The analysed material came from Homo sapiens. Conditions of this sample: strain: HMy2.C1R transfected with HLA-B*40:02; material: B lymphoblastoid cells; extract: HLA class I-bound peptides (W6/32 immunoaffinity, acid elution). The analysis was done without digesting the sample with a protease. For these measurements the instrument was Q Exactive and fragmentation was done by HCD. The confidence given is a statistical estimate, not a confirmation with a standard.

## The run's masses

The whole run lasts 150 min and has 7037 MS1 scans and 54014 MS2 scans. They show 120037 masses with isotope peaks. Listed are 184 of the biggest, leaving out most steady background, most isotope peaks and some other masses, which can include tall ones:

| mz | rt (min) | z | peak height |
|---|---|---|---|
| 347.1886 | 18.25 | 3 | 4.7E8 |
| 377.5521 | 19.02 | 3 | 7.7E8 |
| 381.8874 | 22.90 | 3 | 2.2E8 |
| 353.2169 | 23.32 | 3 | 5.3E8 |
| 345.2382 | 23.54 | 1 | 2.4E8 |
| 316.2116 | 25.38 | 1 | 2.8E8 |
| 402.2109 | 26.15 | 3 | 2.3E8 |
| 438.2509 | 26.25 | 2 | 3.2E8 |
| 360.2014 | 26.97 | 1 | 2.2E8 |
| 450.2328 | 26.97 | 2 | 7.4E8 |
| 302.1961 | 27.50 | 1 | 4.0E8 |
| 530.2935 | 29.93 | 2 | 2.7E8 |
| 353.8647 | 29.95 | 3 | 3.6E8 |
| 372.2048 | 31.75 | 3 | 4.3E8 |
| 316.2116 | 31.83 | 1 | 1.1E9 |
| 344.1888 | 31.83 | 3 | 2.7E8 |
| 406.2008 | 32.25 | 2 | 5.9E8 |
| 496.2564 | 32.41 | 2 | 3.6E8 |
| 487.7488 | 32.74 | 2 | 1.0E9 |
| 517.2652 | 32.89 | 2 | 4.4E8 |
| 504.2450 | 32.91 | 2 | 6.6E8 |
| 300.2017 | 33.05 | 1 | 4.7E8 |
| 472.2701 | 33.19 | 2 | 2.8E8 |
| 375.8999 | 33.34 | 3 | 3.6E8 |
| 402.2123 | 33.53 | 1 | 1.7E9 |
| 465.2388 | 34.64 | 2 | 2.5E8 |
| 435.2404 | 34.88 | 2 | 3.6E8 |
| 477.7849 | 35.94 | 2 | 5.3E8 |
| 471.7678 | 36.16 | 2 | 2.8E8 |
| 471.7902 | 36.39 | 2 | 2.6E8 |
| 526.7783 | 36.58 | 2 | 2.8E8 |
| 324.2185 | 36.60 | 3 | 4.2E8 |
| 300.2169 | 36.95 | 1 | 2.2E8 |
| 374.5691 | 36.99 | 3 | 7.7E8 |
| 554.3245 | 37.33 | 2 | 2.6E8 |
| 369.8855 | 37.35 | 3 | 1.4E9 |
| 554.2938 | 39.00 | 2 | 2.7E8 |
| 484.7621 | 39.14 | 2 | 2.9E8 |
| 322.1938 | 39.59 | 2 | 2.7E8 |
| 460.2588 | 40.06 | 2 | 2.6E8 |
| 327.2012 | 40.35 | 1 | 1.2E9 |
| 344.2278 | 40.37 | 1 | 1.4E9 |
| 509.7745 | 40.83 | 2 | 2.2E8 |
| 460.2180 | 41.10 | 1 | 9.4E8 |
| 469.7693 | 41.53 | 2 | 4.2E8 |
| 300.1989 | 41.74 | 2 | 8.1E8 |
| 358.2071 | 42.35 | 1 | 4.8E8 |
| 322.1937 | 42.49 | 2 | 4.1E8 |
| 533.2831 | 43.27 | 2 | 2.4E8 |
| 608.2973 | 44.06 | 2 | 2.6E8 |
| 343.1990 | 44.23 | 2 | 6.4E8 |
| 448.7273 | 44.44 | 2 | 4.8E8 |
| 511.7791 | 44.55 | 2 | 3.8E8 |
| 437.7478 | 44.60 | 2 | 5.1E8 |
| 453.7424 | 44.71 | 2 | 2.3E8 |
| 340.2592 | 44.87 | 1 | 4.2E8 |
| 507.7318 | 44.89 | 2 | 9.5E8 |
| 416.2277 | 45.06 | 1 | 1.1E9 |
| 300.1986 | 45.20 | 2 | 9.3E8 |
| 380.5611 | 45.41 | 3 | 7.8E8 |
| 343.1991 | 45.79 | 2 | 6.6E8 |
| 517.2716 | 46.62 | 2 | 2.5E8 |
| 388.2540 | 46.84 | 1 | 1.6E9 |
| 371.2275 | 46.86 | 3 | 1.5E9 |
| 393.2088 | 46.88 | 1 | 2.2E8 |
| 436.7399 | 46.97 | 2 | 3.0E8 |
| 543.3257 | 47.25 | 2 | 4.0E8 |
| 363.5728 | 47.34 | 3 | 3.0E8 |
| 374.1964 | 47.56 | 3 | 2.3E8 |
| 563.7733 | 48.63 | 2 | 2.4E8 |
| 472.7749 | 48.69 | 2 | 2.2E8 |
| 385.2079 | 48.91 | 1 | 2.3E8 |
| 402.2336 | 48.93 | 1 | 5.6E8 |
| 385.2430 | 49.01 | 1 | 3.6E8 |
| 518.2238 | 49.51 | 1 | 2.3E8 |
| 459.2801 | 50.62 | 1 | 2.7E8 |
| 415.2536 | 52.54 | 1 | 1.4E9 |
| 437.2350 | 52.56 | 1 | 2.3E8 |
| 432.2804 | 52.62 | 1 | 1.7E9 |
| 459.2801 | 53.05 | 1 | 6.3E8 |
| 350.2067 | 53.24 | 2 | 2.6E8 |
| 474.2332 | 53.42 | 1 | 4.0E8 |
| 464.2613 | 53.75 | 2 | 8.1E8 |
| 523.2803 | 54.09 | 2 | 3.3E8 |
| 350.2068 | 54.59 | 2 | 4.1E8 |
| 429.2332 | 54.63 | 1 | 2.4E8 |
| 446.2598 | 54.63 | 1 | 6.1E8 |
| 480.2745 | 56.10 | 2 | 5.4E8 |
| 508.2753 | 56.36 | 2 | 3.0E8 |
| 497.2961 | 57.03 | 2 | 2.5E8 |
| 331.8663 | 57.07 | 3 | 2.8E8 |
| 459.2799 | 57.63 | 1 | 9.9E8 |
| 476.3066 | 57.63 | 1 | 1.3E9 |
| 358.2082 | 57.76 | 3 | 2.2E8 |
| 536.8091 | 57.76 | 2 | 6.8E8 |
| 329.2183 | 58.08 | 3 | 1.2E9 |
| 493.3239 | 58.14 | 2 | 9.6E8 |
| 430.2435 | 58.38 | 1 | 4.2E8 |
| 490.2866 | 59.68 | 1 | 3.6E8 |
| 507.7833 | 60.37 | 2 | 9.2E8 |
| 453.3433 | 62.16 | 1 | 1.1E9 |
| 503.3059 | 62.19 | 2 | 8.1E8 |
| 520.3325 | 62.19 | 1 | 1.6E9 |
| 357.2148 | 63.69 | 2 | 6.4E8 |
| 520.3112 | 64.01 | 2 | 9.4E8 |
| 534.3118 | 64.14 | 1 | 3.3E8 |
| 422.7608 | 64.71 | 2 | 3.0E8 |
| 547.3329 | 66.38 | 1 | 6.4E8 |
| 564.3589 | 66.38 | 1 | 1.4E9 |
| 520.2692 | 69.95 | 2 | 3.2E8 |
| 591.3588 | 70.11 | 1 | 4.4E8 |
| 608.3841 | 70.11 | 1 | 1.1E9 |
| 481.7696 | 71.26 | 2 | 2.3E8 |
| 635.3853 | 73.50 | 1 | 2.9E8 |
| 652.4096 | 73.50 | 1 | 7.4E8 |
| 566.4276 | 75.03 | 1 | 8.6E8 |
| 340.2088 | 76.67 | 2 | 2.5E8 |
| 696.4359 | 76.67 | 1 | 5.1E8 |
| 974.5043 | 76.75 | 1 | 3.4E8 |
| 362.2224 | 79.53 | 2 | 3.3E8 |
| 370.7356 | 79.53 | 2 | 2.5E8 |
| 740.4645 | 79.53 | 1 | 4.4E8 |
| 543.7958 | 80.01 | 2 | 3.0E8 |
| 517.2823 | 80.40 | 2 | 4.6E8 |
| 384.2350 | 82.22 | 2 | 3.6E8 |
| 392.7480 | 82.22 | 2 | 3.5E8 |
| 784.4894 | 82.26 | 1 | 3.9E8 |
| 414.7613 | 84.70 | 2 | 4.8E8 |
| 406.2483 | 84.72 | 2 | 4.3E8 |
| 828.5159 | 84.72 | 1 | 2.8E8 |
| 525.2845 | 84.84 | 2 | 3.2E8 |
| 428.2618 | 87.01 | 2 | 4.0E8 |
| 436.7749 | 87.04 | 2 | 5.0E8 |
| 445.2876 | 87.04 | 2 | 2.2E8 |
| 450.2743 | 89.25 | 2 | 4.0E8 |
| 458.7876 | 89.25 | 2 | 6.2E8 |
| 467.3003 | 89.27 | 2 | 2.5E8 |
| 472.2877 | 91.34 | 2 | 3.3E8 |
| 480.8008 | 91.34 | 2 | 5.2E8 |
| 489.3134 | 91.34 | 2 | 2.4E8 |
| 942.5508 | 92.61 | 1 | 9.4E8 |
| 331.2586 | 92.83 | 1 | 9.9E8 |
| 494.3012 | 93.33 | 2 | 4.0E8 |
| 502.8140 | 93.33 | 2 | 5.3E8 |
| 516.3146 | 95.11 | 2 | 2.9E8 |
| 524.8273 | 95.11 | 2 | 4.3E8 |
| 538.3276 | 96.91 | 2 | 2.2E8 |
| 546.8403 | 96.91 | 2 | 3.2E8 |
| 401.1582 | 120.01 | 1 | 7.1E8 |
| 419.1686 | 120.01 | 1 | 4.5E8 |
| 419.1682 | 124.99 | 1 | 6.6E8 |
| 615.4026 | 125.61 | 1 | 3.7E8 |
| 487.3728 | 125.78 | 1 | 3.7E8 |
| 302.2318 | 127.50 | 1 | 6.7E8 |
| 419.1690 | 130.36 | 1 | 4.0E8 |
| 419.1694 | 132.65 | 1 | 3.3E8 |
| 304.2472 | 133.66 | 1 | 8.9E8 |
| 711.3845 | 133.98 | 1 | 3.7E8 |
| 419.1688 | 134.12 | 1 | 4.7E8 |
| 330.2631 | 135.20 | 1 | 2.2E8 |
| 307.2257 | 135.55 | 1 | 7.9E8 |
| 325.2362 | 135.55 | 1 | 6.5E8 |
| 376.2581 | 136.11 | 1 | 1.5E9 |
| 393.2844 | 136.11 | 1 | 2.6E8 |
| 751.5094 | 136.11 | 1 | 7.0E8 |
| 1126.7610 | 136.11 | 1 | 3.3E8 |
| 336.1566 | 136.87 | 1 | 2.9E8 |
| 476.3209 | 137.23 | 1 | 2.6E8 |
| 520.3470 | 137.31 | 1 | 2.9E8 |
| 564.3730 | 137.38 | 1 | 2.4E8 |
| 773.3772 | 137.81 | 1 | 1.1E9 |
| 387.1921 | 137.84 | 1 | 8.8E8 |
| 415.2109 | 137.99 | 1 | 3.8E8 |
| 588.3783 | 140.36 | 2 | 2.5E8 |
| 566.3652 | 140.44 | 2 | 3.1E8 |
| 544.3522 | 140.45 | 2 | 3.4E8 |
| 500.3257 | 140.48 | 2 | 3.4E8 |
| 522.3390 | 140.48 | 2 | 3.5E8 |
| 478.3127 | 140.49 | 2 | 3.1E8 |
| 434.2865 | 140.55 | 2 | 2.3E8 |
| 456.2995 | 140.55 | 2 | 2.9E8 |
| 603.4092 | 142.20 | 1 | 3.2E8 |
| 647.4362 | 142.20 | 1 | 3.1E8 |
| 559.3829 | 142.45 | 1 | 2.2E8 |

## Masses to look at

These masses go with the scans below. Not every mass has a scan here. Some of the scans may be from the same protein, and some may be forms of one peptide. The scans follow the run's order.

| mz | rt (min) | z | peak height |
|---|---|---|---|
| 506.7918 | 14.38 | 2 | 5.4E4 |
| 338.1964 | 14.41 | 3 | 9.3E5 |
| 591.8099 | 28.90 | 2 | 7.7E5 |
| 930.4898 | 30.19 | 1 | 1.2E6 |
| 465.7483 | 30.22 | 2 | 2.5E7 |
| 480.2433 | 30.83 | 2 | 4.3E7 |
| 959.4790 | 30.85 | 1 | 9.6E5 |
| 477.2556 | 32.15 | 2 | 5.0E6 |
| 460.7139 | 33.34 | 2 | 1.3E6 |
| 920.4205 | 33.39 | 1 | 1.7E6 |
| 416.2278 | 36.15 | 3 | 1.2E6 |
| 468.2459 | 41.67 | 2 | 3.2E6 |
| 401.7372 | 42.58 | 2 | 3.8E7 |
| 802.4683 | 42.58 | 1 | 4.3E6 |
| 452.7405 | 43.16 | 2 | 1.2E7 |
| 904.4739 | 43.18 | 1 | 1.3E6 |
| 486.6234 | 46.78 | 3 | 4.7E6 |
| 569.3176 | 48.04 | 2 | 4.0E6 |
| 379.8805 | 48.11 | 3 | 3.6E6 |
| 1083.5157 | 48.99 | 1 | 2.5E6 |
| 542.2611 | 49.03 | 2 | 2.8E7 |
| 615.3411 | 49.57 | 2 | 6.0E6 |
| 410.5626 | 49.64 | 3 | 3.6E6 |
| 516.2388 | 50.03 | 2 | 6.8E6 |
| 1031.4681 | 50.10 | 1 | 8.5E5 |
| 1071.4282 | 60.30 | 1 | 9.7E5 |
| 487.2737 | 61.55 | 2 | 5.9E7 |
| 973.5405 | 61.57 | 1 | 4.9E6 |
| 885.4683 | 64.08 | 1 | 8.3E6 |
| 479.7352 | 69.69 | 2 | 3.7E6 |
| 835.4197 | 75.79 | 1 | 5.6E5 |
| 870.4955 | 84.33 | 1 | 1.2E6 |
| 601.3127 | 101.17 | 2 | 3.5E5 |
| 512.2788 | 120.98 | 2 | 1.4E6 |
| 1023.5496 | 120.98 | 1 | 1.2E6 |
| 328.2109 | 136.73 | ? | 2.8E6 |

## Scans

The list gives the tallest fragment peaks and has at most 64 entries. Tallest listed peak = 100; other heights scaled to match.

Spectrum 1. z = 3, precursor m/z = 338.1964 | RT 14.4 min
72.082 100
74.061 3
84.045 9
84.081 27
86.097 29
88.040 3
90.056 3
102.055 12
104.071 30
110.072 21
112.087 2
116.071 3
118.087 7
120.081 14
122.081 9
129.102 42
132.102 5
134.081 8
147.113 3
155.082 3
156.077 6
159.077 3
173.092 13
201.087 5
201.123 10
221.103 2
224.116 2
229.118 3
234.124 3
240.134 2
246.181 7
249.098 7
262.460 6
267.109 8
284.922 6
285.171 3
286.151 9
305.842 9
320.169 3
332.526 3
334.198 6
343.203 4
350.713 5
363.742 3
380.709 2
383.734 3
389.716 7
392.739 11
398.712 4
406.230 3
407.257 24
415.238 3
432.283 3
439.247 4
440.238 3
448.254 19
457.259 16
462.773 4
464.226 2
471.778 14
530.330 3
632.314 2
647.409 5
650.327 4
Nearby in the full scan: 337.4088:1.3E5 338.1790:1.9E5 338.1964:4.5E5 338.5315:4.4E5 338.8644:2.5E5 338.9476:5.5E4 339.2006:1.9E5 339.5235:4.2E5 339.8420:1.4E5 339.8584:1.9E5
Fragment annotation: 118.087 y1; 246.181 y2; 432.283 y4; 647.409 y6; 392.739 y7^2; 457.259 y8^2; 229.118 b2; 448.254 b8^2; 383.734 y7-H2O^2; 650.327 b6-H2O; 439.247 b8-H2O^2; 201.123 a2; 332.526 parent-NH3^3; 72.082 Imm-V; 84.045 Imm-E-H2O; 84.081 Imm-K-NH3; 102.055 Imm-E; 110.072 Imm-H
Ranked matches:
* VEHSKSVKV | 99%

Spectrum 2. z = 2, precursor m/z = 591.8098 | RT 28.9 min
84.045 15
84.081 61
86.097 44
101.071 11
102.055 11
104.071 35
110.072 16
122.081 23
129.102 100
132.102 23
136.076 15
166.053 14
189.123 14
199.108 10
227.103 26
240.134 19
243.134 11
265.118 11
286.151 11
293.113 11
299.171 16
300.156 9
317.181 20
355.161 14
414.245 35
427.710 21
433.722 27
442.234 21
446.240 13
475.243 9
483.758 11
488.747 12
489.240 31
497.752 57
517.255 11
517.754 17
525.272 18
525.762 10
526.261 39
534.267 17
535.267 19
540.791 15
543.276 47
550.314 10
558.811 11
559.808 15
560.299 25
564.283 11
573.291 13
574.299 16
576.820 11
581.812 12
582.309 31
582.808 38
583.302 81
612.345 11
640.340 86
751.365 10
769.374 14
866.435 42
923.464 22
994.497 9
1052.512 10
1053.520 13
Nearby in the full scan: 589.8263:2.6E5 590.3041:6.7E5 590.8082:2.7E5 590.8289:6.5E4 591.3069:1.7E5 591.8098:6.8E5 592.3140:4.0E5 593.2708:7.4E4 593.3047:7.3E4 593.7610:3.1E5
Fragment annotation: 132.102 y1; 189.123 y2; 317.181 y3; 543.276 y5; 769.374 y7; 286.151 b2; 414.245 b3; 640.340 b5; 866.435 b7; 433.722 b7^2; 994.497 b8; 497.752 b8^2; 526.261 b9^2; 299.171 y3-H2O; 300.156 y3-NH3; 751.365 y7-H2O; 488.747 b8-H2O^2; 489.240 b8-NH3^2; 517.255 b9-H2O^2; 612.345 a5; 582.808 parent-H2O^2; 199.108 internal PE-CO; 227.103 internal PE; 355.161 internal PEQ; 84.045 Imm-E-H2O; 84.081 Imm-K-NH3; 86.097 Imm-L/I; 101.071 Imm-Q; 102.055 Imm-E
Ranked matches:
* REKPEPEQGL | 99%

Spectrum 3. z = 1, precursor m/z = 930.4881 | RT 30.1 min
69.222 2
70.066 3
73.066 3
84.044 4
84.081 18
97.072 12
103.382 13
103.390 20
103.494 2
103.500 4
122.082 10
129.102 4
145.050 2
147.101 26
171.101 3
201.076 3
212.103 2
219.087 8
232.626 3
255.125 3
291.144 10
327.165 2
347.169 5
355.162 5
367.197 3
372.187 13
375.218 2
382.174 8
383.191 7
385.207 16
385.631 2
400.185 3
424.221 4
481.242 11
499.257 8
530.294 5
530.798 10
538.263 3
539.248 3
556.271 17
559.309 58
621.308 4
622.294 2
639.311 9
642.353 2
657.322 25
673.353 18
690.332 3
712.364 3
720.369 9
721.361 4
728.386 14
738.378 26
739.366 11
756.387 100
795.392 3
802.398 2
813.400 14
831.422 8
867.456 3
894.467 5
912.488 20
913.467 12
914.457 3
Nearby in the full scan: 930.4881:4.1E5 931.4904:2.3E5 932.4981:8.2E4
Fragment annotation: 375.218 y4; 559.309 y6; 673.353 y7; 802.398 y8; 372.187 b3; 556.271 b5; 657.322 b6; 756.387 b7; 813.400 b8; 538.263 b5-H2O; 539.248 b5-NH3; 639.311 b6-H2O; 738.378 b7-H2O; 739.366 b7-NH3; 795.392 b8-H2O; 912.488 parent-H2O; 913.467 parent-NH3; 212.103 internal NP; 385.207 internal PSTV; 400.185 internal NPST; 70.066 Imm-P; 84.044 Imm-E-H2O; 84.081 Imm-K-NH3
Ranked matches:
* KENPSTVGV | 99%

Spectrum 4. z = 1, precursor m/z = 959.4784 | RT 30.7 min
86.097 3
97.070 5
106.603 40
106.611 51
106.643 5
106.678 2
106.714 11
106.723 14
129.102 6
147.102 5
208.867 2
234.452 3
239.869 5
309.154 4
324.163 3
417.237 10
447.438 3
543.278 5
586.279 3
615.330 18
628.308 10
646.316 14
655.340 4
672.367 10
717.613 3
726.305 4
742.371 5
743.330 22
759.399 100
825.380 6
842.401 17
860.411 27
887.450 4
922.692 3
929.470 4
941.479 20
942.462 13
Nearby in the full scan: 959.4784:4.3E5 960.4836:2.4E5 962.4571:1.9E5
Fragment annotation: 672.367 y6; 759.399 y7; 628.308 b6; 743.330 b7; 842.401 b8; 655.340 y6-NH3; 742.371 y7-NH3; 726.305 b7-NH3; 825.380 b8-NH3
Ranked matches:
* AESPSRDVV | 99%

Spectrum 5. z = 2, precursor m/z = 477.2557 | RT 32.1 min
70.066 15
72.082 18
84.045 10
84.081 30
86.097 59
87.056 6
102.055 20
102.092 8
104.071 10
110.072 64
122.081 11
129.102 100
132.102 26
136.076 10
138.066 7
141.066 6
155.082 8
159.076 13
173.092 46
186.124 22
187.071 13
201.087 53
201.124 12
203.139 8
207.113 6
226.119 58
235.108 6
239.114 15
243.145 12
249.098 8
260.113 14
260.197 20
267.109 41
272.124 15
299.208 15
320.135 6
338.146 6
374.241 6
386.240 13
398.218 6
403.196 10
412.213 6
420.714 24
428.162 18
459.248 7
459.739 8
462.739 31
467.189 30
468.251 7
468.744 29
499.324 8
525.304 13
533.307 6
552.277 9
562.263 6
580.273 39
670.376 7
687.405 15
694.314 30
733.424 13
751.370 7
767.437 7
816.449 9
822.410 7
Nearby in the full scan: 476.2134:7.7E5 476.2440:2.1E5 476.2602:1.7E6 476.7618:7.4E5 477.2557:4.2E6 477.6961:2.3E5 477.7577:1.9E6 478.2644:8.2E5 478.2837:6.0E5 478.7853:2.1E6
Fragment annotation: 132.102 y1; 260.197 y2; 374.241 y3; 687.405 y6; 816.449 y7; 267.109 b2; 338.146 b3; 467.189 b4; 580.273 b5; 694.314 b6; 822.410 b7; 670.376 y6-NH3; 249.098 b2-H2O; 320.135 b3-H2O; 562.263 b5-H2O; 403.196 b7-NH3^2; 239.114 a2; 552.277 a5; 468.251 parent-H2O^2; 468.744 parent-NH3^2; 84.045 Imm-E-H2O; 84.081 Imm-K-NH3; 86.097 Imm-L/I; 87.056 Imm-N; 102.055 Imm-E; 110.072 Imm-H
Ranked matches:
* HEAEINKL | 99%

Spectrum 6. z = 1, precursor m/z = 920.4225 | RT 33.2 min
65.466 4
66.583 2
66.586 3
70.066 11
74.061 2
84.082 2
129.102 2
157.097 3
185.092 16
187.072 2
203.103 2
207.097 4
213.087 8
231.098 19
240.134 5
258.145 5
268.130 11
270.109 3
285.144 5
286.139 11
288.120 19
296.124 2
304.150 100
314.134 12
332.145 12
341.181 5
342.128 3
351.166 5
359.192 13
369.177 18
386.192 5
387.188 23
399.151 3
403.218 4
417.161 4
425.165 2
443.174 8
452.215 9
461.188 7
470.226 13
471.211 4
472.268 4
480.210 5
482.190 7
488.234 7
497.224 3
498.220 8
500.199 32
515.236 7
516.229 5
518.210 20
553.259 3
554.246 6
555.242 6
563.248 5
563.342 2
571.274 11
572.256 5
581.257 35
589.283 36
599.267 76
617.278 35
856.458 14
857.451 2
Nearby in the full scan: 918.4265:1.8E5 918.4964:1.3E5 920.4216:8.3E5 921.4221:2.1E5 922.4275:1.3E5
Fragment annotation: 207.097 y2; 304.150 y3; 403.218 y4; 589.283 y6; 231.098 b2; 332.145 b3; 461.188 b4; 518.210 b5; 617.278 b6; 286.139 y3-H2O; 571.274 y6-H2O; 443.174 b4-H2O; 500.199 b5-H2O; 599.267 b6-H2O; 74.061 a1; 203.103 a2; 129.102 internal GV-CO; 157.097 internal GV; 185.092 internal PS; 187.072 internal EG; 270.109 internal TEG-H2O; 288.120 internal TEG; 341.181 internal GVPS; 387.188 internal TEGV; 417.161 internal ETEG; 70.066 Imm-P
Ranked matches:
* TETEGVPST | 99%

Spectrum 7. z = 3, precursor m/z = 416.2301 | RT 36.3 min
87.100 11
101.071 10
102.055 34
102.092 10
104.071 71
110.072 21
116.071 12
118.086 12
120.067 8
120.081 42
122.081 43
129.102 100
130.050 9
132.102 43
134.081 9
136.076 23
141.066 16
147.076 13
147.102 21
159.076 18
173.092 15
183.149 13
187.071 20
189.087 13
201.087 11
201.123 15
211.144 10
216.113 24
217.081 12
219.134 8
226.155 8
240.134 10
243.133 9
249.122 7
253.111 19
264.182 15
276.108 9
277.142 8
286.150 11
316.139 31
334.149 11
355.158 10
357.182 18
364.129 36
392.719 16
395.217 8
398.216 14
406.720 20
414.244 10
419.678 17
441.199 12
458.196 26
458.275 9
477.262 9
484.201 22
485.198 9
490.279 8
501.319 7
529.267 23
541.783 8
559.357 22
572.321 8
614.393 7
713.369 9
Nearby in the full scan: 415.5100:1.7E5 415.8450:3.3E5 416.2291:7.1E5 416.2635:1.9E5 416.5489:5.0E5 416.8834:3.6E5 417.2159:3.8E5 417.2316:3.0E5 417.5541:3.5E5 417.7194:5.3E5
Fragment annotation: none
Ranked matches: unidentified

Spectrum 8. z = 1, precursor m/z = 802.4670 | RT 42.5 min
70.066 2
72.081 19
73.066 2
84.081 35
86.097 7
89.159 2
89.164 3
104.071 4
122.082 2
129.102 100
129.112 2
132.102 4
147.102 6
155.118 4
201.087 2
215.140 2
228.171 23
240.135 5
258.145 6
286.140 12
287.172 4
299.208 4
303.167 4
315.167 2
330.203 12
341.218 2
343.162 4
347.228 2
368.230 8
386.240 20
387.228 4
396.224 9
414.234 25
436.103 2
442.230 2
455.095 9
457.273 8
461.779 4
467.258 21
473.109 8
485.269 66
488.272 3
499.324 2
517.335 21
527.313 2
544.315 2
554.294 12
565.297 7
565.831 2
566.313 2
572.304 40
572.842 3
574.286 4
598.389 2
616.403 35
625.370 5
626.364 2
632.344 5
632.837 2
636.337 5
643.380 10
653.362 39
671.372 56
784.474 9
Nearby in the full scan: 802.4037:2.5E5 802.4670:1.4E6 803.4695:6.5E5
Fragment annotation: 132.102 y1; 517.335 y5; 616.403 y6; 286.140 b3; 414.234 b4; 485.269 b5; 572.304 b6; 671.372 b7; 499.324 y5-H2O; 598.389 y6-H2O; 396.224 b4-H2O; 467.258 b5-H2O; 554.294 b6-H2O; 653.362 b7-H2O; 258.145 a3; 386.240 a4; 457.273 a5; 643.380 a7; 228.171 internal VK; 287.172 internal KAS; 299.208 internal VKA; 72.081 Imm-V; 84.081 Imm-K-NH3; 86.097 Imm-L/I
Ranked matches:
* ADVKASVL | 99%

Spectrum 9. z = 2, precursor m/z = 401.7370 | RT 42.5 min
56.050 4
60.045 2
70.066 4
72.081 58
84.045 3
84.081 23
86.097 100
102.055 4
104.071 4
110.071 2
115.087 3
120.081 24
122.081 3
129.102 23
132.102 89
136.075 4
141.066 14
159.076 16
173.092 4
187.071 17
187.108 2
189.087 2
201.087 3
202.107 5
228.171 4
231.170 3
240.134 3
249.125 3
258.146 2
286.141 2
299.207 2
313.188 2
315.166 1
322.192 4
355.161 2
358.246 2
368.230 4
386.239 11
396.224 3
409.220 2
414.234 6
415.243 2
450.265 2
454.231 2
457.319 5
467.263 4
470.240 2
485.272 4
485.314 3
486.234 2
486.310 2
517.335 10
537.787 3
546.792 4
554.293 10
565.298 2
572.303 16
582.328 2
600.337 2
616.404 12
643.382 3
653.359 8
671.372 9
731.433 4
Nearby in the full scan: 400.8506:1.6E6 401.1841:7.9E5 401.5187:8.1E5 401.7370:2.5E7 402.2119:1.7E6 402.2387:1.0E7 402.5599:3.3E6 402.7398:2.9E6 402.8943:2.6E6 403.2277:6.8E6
Same neutral mass as scan 8, in a different charge state and at about the same time. Shared peaks include scan 8's b3, b4, b5, b6, b7, y1, y5 and y6.
Fragment annotation: 132.102 y1; 231.170 y2; 517.335 y5; 616.404 y6; 731.433 y7; 187.071 b2; 286.141 b3; 414.234 b4; 485.272 b5; 572.303 b6; 671.372 b7; 396.224 b4-H2O; 467.263 b5-H2O; 554.293 b6-H2O; 653.359 b7-H2O; 159.076 a2; 258.146 a3; 386.239 a4; 643.382 a7; 187.108 internal SV; 228.171 internal VK; 299.207 internal VKA; 60.045 Imm-S; 72.081 Imm-V; 84.081 Imm-K-NH3; 86.097 Imm-L/I
Ranked matches:
* ADVKASVL | 99%

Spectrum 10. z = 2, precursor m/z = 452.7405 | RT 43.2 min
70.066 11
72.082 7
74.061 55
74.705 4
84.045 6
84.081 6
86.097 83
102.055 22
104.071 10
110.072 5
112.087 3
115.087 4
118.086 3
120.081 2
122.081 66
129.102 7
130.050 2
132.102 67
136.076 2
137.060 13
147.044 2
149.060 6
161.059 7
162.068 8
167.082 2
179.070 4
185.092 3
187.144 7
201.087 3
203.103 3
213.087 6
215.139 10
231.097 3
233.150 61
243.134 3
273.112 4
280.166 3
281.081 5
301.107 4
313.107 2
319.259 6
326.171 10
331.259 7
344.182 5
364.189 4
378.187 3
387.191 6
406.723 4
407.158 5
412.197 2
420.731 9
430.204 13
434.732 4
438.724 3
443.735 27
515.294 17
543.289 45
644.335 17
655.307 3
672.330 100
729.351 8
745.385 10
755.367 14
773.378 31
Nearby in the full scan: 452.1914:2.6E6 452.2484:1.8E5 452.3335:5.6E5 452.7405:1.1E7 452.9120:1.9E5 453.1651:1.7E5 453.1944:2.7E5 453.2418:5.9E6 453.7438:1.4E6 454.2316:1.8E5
Fragment annotation: 132.102 y1; 233.150 y2; 430.204 b4; 543.289 b5; 672.330 b6; 773.378 b7; 387.191 b7^2; 215.139 y2-H2O; 344.182 y3-H2O; 412.197 b4-H2O; 655.307 b6-NH3; 755.367 b7-H2O; 378.187 b7-H2O^2; 515.294 a5; 644.335 a6; 745.385 a7; 443.735 parent-H2O^2; 203.103 internal ET-CO; 213.087 internal ET-H2O; 231.097 internal ET; 243.134 internal IE; 74.061 Imm-T; 84.045 Imm-E-H2O; 86.097 Imm-L/I; 102.055 Imm-E; 112.087 Imm-R-NH3
Ranked matches:
* REGSIETL | 98%

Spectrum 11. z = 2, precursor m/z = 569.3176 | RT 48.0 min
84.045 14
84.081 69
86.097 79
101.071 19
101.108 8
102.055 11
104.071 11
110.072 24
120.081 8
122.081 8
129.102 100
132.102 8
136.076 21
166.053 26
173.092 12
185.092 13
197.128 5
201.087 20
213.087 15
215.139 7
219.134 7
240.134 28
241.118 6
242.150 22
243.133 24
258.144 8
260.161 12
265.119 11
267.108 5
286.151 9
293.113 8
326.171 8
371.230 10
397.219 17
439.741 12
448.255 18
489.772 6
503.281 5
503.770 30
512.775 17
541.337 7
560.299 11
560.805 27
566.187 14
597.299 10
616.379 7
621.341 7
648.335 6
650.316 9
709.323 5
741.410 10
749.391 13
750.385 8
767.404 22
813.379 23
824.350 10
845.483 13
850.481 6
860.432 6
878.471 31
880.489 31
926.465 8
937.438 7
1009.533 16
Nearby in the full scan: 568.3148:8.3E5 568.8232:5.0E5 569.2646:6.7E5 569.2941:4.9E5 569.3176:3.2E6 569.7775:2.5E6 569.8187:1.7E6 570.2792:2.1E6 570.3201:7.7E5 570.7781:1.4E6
Fragment annotation: 132.102 y1; 260.161 y2; 397.219 y3; 597.299 y5; 767.404 y7; 880.489 y8; 1009.533 y9; 258.144 b2; 371.230 b3; 541.337 b5; 741.410 b7; 878.471 b8; 439.741 b8^2; 503.770 b9^2; 242.150 y2-H2O; 243.133 y2-NH3; 749.391 y7-H2O; 750.385 y7-NH3; 240.134 b2-H2O; 241.118 b2-NH3; 101.108 a1; 850.481 a8; 560.805 parent-NH3^2; 173.092 internal AE-CO; 201.087 internal AE; 267.108 internal EH; 84.045 Imm-E-H2O; 84.081 Imm-K-NH3; 86.097 Imm-L/I; 101.071 Imm-Q; 102.055 Imm-E; 110.072 Imm-H
Ranked matches:
* KELGLAEHQL | 99%

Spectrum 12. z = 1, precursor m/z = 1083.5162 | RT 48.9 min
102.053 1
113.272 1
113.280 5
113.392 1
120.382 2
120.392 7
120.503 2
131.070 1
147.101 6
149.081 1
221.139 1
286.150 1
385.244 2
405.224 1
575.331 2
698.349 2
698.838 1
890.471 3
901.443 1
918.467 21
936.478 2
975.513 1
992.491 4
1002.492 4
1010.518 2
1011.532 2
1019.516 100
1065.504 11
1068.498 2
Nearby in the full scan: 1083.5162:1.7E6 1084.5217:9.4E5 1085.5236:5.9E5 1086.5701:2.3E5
Fragment annotation: 286.150 b2; 918.467 b8; 901.443 b8-NH3; 405.224 a3; 890.471 a8; 1019.516 parent-CH4SO; 1065.504 parent-H2O
Ranked matches:
* REFAVVTDM[Oxidation] | 90%

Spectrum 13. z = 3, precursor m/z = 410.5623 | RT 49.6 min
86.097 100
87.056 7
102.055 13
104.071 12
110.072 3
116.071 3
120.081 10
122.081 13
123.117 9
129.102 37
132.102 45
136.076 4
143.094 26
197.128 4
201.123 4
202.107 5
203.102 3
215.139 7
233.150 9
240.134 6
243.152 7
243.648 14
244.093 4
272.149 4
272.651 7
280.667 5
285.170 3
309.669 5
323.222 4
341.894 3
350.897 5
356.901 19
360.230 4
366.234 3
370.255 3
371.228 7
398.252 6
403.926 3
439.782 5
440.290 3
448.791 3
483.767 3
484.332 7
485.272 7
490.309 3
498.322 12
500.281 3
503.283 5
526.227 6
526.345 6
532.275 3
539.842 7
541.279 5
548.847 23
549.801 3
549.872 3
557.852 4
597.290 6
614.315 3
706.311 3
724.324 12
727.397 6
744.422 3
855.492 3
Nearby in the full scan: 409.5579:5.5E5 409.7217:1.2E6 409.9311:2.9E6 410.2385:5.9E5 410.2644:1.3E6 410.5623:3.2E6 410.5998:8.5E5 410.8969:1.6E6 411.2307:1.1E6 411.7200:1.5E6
Fragment annotation: 132.102 y1; 503.283 y4; 371.228 b3; 614.315 b5; 727.397 b6; 855.492 b7; 485.272 b8^2; 240.134 b2-H2O; 597.290 b5-NH3; 541.279 b9-NH3^2; 86.097 Imm-L/I; 87.056 Imm-N; 102.055 Imm-E
Ranked matches:
* KEIENLKNEL | 80%
* KELNELKDQI | 20%

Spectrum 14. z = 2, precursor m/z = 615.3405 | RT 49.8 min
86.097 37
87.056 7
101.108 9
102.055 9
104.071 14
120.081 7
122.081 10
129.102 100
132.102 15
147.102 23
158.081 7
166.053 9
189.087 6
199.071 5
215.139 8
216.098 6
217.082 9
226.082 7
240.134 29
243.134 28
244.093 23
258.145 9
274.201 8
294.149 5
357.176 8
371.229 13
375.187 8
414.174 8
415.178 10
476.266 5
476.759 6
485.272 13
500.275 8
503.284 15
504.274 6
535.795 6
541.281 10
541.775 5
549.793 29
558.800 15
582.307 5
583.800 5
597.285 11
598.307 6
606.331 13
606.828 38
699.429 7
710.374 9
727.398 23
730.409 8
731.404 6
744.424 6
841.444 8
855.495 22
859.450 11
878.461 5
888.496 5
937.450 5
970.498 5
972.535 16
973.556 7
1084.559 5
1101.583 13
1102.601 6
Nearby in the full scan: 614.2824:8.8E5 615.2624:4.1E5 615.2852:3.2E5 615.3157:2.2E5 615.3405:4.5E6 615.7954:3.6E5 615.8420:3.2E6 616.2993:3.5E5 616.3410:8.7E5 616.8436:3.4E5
Fragment annotation: 132.102 y1; 375.187 y3; 503.284 y4; 730.409 y6; 859.450 y7; 972.535 y8; 1101.583 y9; 258.145 b2; 371.229 b3; 500.275 b4; 727.398 b6; 855.495 b7; 485.272 b8^2; 549.793 b9^2; 243.134 y2-H2O; 357.176 y3-H2O; 841.444 y7-H2O; 1084.559 y9-NH3; 240.134 b2-H2O; 597.285 b5-NH3; 710.374 b6-NH3; 476.266 b8-H2O^2; 476.759 b8-NH3^2; 541.281 b9-NH3^2; 101.108 a1; 606.331 parent-H2O^2; 606.828 parent-NH3^2; 216.098 internal EN-CO; 226.082 internal EN-H2O; 244.093 internal EN; 86.097 Imm-L/I; 87.056 Imm-N; 102.055 Imm-E
Ranked matches:
* KEIENLKNEL | 99%

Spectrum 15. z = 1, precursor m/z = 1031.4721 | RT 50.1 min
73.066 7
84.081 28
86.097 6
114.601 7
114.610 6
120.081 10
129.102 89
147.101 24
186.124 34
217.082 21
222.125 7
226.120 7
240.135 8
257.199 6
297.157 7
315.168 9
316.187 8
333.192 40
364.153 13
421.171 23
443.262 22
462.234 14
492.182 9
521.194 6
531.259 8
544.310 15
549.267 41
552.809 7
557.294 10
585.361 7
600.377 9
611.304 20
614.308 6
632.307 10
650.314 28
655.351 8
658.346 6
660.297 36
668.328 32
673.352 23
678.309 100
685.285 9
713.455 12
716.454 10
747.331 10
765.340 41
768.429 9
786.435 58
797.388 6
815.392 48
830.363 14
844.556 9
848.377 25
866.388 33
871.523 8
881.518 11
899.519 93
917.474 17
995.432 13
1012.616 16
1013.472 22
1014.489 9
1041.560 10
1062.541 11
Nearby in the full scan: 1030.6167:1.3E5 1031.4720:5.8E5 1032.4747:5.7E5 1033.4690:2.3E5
Fragment annotation: 611.304 y5; 668.328 y6; 815.392 y7; 217.082 b2; 364.153 b3; 421.171 b4; 549.267 b5; 678.309 b6; 765.340 b7; 866.388 b8; 650.314 y6-H2O; 797.388 y7-H2O; 531.259 b5-H2O; 660.297 b6-H2O; 747.331 b7-H2O; 848.377 b8-H2O; 186.124 internal GK; 297.157 internal GKE-H2O; 315.168 internal GKE; 333.192 internal FGK; 462.234 internal EFGK; 84.081 Imm-K-NH3; 120.081 Imm-F
Ranked matches:
* SEFGKESTF | 99%

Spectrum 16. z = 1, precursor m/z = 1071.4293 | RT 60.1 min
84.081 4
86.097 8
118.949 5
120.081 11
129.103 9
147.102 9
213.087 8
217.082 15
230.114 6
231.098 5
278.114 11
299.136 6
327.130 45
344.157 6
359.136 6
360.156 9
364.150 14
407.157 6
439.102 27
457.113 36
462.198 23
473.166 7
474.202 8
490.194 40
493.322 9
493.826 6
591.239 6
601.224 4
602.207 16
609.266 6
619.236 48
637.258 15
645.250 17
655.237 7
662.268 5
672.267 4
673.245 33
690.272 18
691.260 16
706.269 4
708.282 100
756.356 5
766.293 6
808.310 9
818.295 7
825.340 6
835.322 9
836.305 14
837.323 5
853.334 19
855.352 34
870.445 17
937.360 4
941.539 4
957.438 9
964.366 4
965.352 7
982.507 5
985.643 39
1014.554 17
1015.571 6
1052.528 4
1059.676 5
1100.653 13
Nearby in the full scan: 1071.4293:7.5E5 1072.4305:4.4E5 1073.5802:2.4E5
Fragment annotation: 708.282 y6; 855.352 y7; 217.082 b2; 364.150 b3; 690.272 b6; 853.334 b7; 691.260 y6-NH3; 672.267 b6-H2O; 673.245 b6-NH3; 835.322 b7-H2O; 836.305 b7-NH3; 964.366 b8-H2O; 965.352 b8-NH3; 825.340 a7; 327.130 internal PDN; 360.156 internal FPD; 407.157 internal NYE; 490.194 internal PDNY; 619.236 internal PDNYE; 120.081 Imm-F
Ranked matches:
* SEFPDNYEA | 99%

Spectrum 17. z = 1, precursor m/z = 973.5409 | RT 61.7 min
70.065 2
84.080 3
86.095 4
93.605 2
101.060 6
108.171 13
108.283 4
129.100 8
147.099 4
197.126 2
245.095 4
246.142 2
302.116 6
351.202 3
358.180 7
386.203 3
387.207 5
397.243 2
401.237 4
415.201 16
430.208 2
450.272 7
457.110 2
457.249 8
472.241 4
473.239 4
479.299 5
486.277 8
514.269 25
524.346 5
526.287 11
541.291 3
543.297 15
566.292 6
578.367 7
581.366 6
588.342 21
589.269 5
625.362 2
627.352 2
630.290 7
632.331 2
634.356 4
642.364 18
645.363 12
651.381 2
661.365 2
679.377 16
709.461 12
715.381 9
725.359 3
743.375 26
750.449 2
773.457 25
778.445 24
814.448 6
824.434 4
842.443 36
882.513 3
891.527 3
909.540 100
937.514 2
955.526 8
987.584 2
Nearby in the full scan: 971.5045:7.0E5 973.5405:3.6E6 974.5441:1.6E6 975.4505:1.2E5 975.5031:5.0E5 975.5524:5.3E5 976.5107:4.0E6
Fragment annotation: 588.342 y5; 645.363 y6; 773.457 y7; 386.203 b4; 630.290 b6; 743.375 b7; 842.443 b8; 524.346 y5-CH4SO; 581.366 y6-CH4SO; 709.461 y7-CH4SO; 566.292 b6-CH4SO; 679.377 b7-CH4SO; 725.359 b7-H2O; 778.445 b8-CH4SO; 824.434 b8-H2O; 715.381 a7; 814.448 a8; 909.540 parent-CH4SO; 955.526 parent-H2O; 302.116 internal GPM[Oxidation]; 358.180 internal PM[Oxidation]I; 415.201 internal GPM[Oxidation]I; 430.208 internal KGPM[Oxidation]; 457.249 internal PM[Oxidation]IV; 70.065 Imm-P; 84.080 Imm-K-NH3; 86.095 Imm-L/I
Ranked matches:
* AEKGPM[Oxidation]IVL | 99%

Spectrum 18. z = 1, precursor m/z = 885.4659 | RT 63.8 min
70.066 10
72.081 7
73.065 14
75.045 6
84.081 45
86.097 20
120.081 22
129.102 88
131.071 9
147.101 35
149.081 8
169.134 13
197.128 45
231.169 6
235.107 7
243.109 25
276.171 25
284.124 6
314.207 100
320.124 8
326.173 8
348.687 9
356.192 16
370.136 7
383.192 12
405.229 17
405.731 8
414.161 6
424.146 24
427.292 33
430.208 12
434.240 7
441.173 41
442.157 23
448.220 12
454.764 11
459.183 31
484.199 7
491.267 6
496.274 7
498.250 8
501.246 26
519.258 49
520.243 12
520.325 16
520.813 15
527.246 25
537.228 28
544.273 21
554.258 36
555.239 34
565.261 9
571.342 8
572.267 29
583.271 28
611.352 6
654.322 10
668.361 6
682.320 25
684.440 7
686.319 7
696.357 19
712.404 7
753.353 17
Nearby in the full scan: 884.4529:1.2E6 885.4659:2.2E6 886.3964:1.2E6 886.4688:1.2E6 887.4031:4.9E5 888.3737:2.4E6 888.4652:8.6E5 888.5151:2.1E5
Fragment annotation: 314.207 y3; 427.292 y4; 459.183 b5; 572.267 b6; 370.136 b4-H2O; 441.173 b5-H2O; 442.157 b5-NH3; 554.258 b6-H2O; 555.239 b6-NH3; 544.273 a6; 243.109 internal NGA; 356.192 internal NGAL; 70.066 Imm-P; 72.081 Imm-V; 86.097 Imm-L/I
Ranked matches:
* SENGALPVV | 90%

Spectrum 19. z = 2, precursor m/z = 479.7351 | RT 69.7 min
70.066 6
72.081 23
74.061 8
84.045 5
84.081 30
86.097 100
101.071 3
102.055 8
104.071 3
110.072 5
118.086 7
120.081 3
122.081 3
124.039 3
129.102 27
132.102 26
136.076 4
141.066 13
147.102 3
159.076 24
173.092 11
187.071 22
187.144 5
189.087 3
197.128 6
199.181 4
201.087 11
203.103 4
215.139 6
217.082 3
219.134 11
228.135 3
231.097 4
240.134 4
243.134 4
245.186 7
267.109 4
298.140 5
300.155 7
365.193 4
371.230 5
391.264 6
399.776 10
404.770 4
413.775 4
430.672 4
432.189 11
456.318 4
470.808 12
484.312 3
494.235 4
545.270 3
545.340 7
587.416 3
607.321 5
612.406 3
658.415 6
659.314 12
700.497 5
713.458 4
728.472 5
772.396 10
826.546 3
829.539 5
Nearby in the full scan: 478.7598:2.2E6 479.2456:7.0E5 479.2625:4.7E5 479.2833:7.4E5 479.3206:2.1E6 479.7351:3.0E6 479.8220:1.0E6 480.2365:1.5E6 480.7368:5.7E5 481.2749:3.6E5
Fragment annotation: 432.189 y3; 545.270 y4; 659.314 y5; 772.396 y6; 187.071 b2; 300.155 b3; 159.076 a2; 365.193 internal NLH; 494.235 internal NLHE; 84.045 Imm-E-H2O; 86.097 Imm-L/I; 102.055 Imm-E; 110.072 Imm-H; 120.081 Imm-F
Ranked matches:
* GEINLHEF | 95%
Looks chimeric with: KEIKLTLL/2 at m/z 479.32, with 132.102 y1; 245.186 y2; 371.230 b3; 587.416 y5; 612.406 b5; 700.497 y6; 713.458 b6; 829.539 y7

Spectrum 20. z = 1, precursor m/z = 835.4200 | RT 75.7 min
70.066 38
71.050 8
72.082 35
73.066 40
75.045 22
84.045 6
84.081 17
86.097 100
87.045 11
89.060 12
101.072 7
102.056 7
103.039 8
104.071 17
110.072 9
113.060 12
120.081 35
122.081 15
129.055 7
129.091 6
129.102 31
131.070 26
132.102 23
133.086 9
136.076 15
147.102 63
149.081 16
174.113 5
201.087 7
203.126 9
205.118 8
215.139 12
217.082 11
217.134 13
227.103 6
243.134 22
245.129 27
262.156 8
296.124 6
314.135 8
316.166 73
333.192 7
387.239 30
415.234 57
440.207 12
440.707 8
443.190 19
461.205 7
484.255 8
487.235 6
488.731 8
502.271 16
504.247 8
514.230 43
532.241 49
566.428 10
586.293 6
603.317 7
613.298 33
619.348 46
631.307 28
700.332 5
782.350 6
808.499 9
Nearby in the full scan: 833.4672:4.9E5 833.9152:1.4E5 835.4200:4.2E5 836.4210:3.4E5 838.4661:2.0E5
Fragment annotation: 205.118 y2; 619.348 y6; 217.082 b2; 314.135 b3; 461.205 b4; 532.241 b5; 631.307 b6; 443.190 b4-H2O; 514.230 b5-H2O; 613.298 b6-H2O; 700.332 b7-H2O; 504.247 a5; 603.317 a6; 316.166 internal PFA; 415.234 internal PFAV; 502.271 internal PFAVS; 70.066 Imm-P; 72.082 Imm-V; 84.045 Imm-E-H2O; 102.056 Imm-E; 120.081 Imm-F
Ranked matches:
* SEPFAVSV | 99%

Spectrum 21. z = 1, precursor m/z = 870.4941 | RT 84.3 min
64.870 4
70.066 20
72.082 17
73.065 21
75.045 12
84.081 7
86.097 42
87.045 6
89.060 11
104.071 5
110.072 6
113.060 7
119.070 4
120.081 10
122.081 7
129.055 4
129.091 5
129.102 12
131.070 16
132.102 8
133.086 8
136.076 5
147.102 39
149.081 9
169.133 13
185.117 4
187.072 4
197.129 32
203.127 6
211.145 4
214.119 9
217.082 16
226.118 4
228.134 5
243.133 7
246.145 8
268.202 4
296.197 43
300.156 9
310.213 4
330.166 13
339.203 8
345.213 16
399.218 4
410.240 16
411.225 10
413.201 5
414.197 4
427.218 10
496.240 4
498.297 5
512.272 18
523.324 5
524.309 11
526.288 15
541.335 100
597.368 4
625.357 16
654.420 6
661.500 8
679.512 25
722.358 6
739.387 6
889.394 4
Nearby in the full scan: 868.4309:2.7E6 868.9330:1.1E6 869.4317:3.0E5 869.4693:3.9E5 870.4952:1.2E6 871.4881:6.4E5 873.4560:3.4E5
Fragment annotation: 132.102 y1; 246.145 y2; 345.213 y3; 541.335 y5; 654.420 y6; 217.082 b2; 330.166 b3; 427.218 b4; 526.288 b5; 625.357 b6; 228.134 y2-H2O; 524.309 y5-NH3; 296.197 internal PVV; 310.213 internal IPV; 410.240 internal PVVN; 70.066 Imm-P; 72.082 Imm-V; 86.097 Imm-L/I
Ranked matches:
* SEIPVVNL | 90%

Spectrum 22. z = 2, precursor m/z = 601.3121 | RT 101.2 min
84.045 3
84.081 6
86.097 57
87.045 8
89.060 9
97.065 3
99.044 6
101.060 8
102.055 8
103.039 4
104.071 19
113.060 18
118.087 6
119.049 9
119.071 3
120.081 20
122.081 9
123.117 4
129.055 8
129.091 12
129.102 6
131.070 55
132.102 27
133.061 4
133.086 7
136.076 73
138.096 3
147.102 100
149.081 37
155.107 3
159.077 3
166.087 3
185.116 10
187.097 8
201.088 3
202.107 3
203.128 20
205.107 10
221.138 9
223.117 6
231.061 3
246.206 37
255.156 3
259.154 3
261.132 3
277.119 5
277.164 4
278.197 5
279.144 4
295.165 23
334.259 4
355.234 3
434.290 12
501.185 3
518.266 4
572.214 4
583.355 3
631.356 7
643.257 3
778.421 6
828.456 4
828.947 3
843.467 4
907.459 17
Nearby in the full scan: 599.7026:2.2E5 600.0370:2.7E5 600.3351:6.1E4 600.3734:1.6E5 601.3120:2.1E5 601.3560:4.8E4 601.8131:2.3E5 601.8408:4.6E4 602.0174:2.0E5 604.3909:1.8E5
Fragment annotation: 132.102 y1; 295.165 y2; 518.266 b4; 631.356 b5; 778.421 b6; 907.459 b7; 843.467 b7-CH4SO; 84.045 Imm-E-H2O; 84.081 Imm-K-NH3; 86.097 Imm-L/I; 102.055 Imm-E; 120.081 Imm-F; 136.076 Imm-Y
Ranked matches:
* M[Oxidation]EKLLFEYL | 98%

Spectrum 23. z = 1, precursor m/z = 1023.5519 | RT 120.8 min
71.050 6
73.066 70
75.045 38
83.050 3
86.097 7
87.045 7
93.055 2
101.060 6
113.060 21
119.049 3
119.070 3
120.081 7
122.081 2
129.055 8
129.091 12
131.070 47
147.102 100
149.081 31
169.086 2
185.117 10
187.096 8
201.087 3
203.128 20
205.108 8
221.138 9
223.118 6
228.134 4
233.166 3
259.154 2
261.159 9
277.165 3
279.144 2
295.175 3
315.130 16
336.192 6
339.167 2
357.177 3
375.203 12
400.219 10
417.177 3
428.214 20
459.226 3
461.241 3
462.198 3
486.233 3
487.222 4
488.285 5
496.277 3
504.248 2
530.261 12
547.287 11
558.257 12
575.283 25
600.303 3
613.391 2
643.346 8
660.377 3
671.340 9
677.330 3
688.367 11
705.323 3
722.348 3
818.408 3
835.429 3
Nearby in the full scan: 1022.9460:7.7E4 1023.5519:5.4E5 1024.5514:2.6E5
Fragment annotation: 336.192 y3; 201.087 b2; 315.130 b3; 428.214 b4; 575.283 b5; 688.367 b6; 835.429 b7; 558.257 b5-NH3; 671.340 b6-NH3; 818.408 b7-NH3; 400.219 a4; 547.287 a5; 660.377 a6; 86.097 Imm-L/I; 120.081 Imm-F
Ranked matches:
* AENLFIFGL | 99%

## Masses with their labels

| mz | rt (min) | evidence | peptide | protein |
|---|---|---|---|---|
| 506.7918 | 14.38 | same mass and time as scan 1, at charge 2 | VEHSKSVKV | ANKRD10 |
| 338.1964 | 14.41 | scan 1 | VEHSKSVKV | ANKRD10 |
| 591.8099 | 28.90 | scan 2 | REKPEPEQGL | ARHGAP31 |
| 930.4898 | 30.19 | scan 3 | KENPSTVGV | EXO1 |
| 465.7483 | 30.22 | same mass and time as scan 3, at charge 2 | KENPSTVGV | EXO1 |
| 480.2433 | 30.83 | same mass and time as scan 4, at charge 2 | AESPSRDVV | BCAS3 |
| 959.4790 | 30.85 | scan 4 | AESPSRDVV | BCAS3 |
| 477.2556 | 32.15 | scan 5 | HEAEINKL | GCC2 |
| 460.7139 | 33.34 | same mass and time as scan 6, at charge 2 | TETEGVPST | CDK2 |
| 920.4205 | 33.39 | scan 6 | TETEGVPST | CDK2 |
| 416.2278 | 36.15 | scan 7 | unassigned | - |
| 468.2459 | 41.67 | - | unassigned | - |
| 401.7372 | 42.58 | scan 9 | ADVKASVL | NUP93 |
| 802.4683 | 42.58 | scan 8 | ADVKASVL | NUP93 |
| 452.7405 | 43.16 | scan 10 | REGSIETL | BCAS3 |
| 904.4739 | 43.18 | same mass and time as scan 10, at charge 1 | REGSIETL | BCAS3 |
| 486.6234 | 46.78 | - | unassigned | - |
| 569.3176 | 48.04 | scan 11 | KELGLAEHQL | INTS11 |
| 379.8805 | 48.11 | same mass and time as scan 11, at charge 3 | KELGLAEHQL | INTS11 |
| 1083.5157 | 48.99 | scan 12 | REFAVVTDM[Oxidation] | ANKRD10 |
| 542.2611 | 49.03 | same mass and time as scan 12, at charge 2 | REFAVVTDM[Oxidation] | ANKRD10 |
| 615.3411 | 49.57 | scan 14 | KEIENLKNEL | GCC2 |
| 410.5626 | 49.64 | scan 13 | KEIENLKNEL (uncertain) | GCC2, if the peptide is right |
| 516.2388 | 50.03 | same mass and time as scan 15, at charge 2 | SEFGKESTF | PRR14L |
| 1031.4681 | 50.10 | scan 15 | SEFGKESTF | PRR14L |
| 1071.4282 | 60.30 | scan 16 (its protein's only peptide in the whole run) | SEFPDNYEA | RALGAPB (rests on one peptide) |
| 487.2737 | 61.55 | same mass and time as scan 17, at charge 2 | AEKGPM[Oxidation]IVL | CDC6 |
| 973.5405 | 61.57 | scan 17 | AEKGPM[Oxidation]IVL | CDC6 |
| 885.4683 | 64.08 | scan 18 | SENGALPVV | EXOSC1 |
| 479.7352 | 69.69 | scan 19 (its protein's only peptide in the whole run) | GEINLHEF | ERMARD (rests on one peptide) |
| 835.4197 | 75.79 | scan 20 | SEPFAVSV | ARHGAP31 |
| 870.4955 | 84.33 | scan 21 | SEIPVVNL | - |
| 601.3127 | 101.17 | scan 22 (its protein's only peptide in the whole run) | M[Oxidation]EKLLFEYL | TINF2 (rests on one peptide) |
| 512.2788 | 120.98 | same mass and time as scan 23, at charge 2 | AENLFIFGL | PYGB |
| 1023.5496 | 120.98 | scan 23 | AENLFIFGL | PYGB |
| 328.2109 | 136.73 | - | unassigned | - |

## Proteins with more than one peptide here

- Scans 1 and 12: 2 peptides of Ankyrin repeat domain-containing protein 10 (ANKRD10, Q9NXR5). These scans cover residues 256-264 and 394-402 of its 420 residues.
- Scans 2 and 20: 2 peptides of Rho GTPase-activating protein 31 (ARHGAP31, Q2M1Z3). These scans cover residues 487-494 and 736-745 of its 1444 residues.
- Scans 4 and 10: 2 peptides of BCAS3 microtubule associated cell migration factor (BCAS3, Q9H6U6). These scans cover residues 867-875 and 883-890 of its 928 residues.
- Scans 5 and 14: 2 peptides of GRIP and coiled-coil domain-containing protein 2 (GCC2, Q8IWJ2). These scans cover residues 129-138 and 266-273 of its 1684 residues. Scan 13 may belong here too.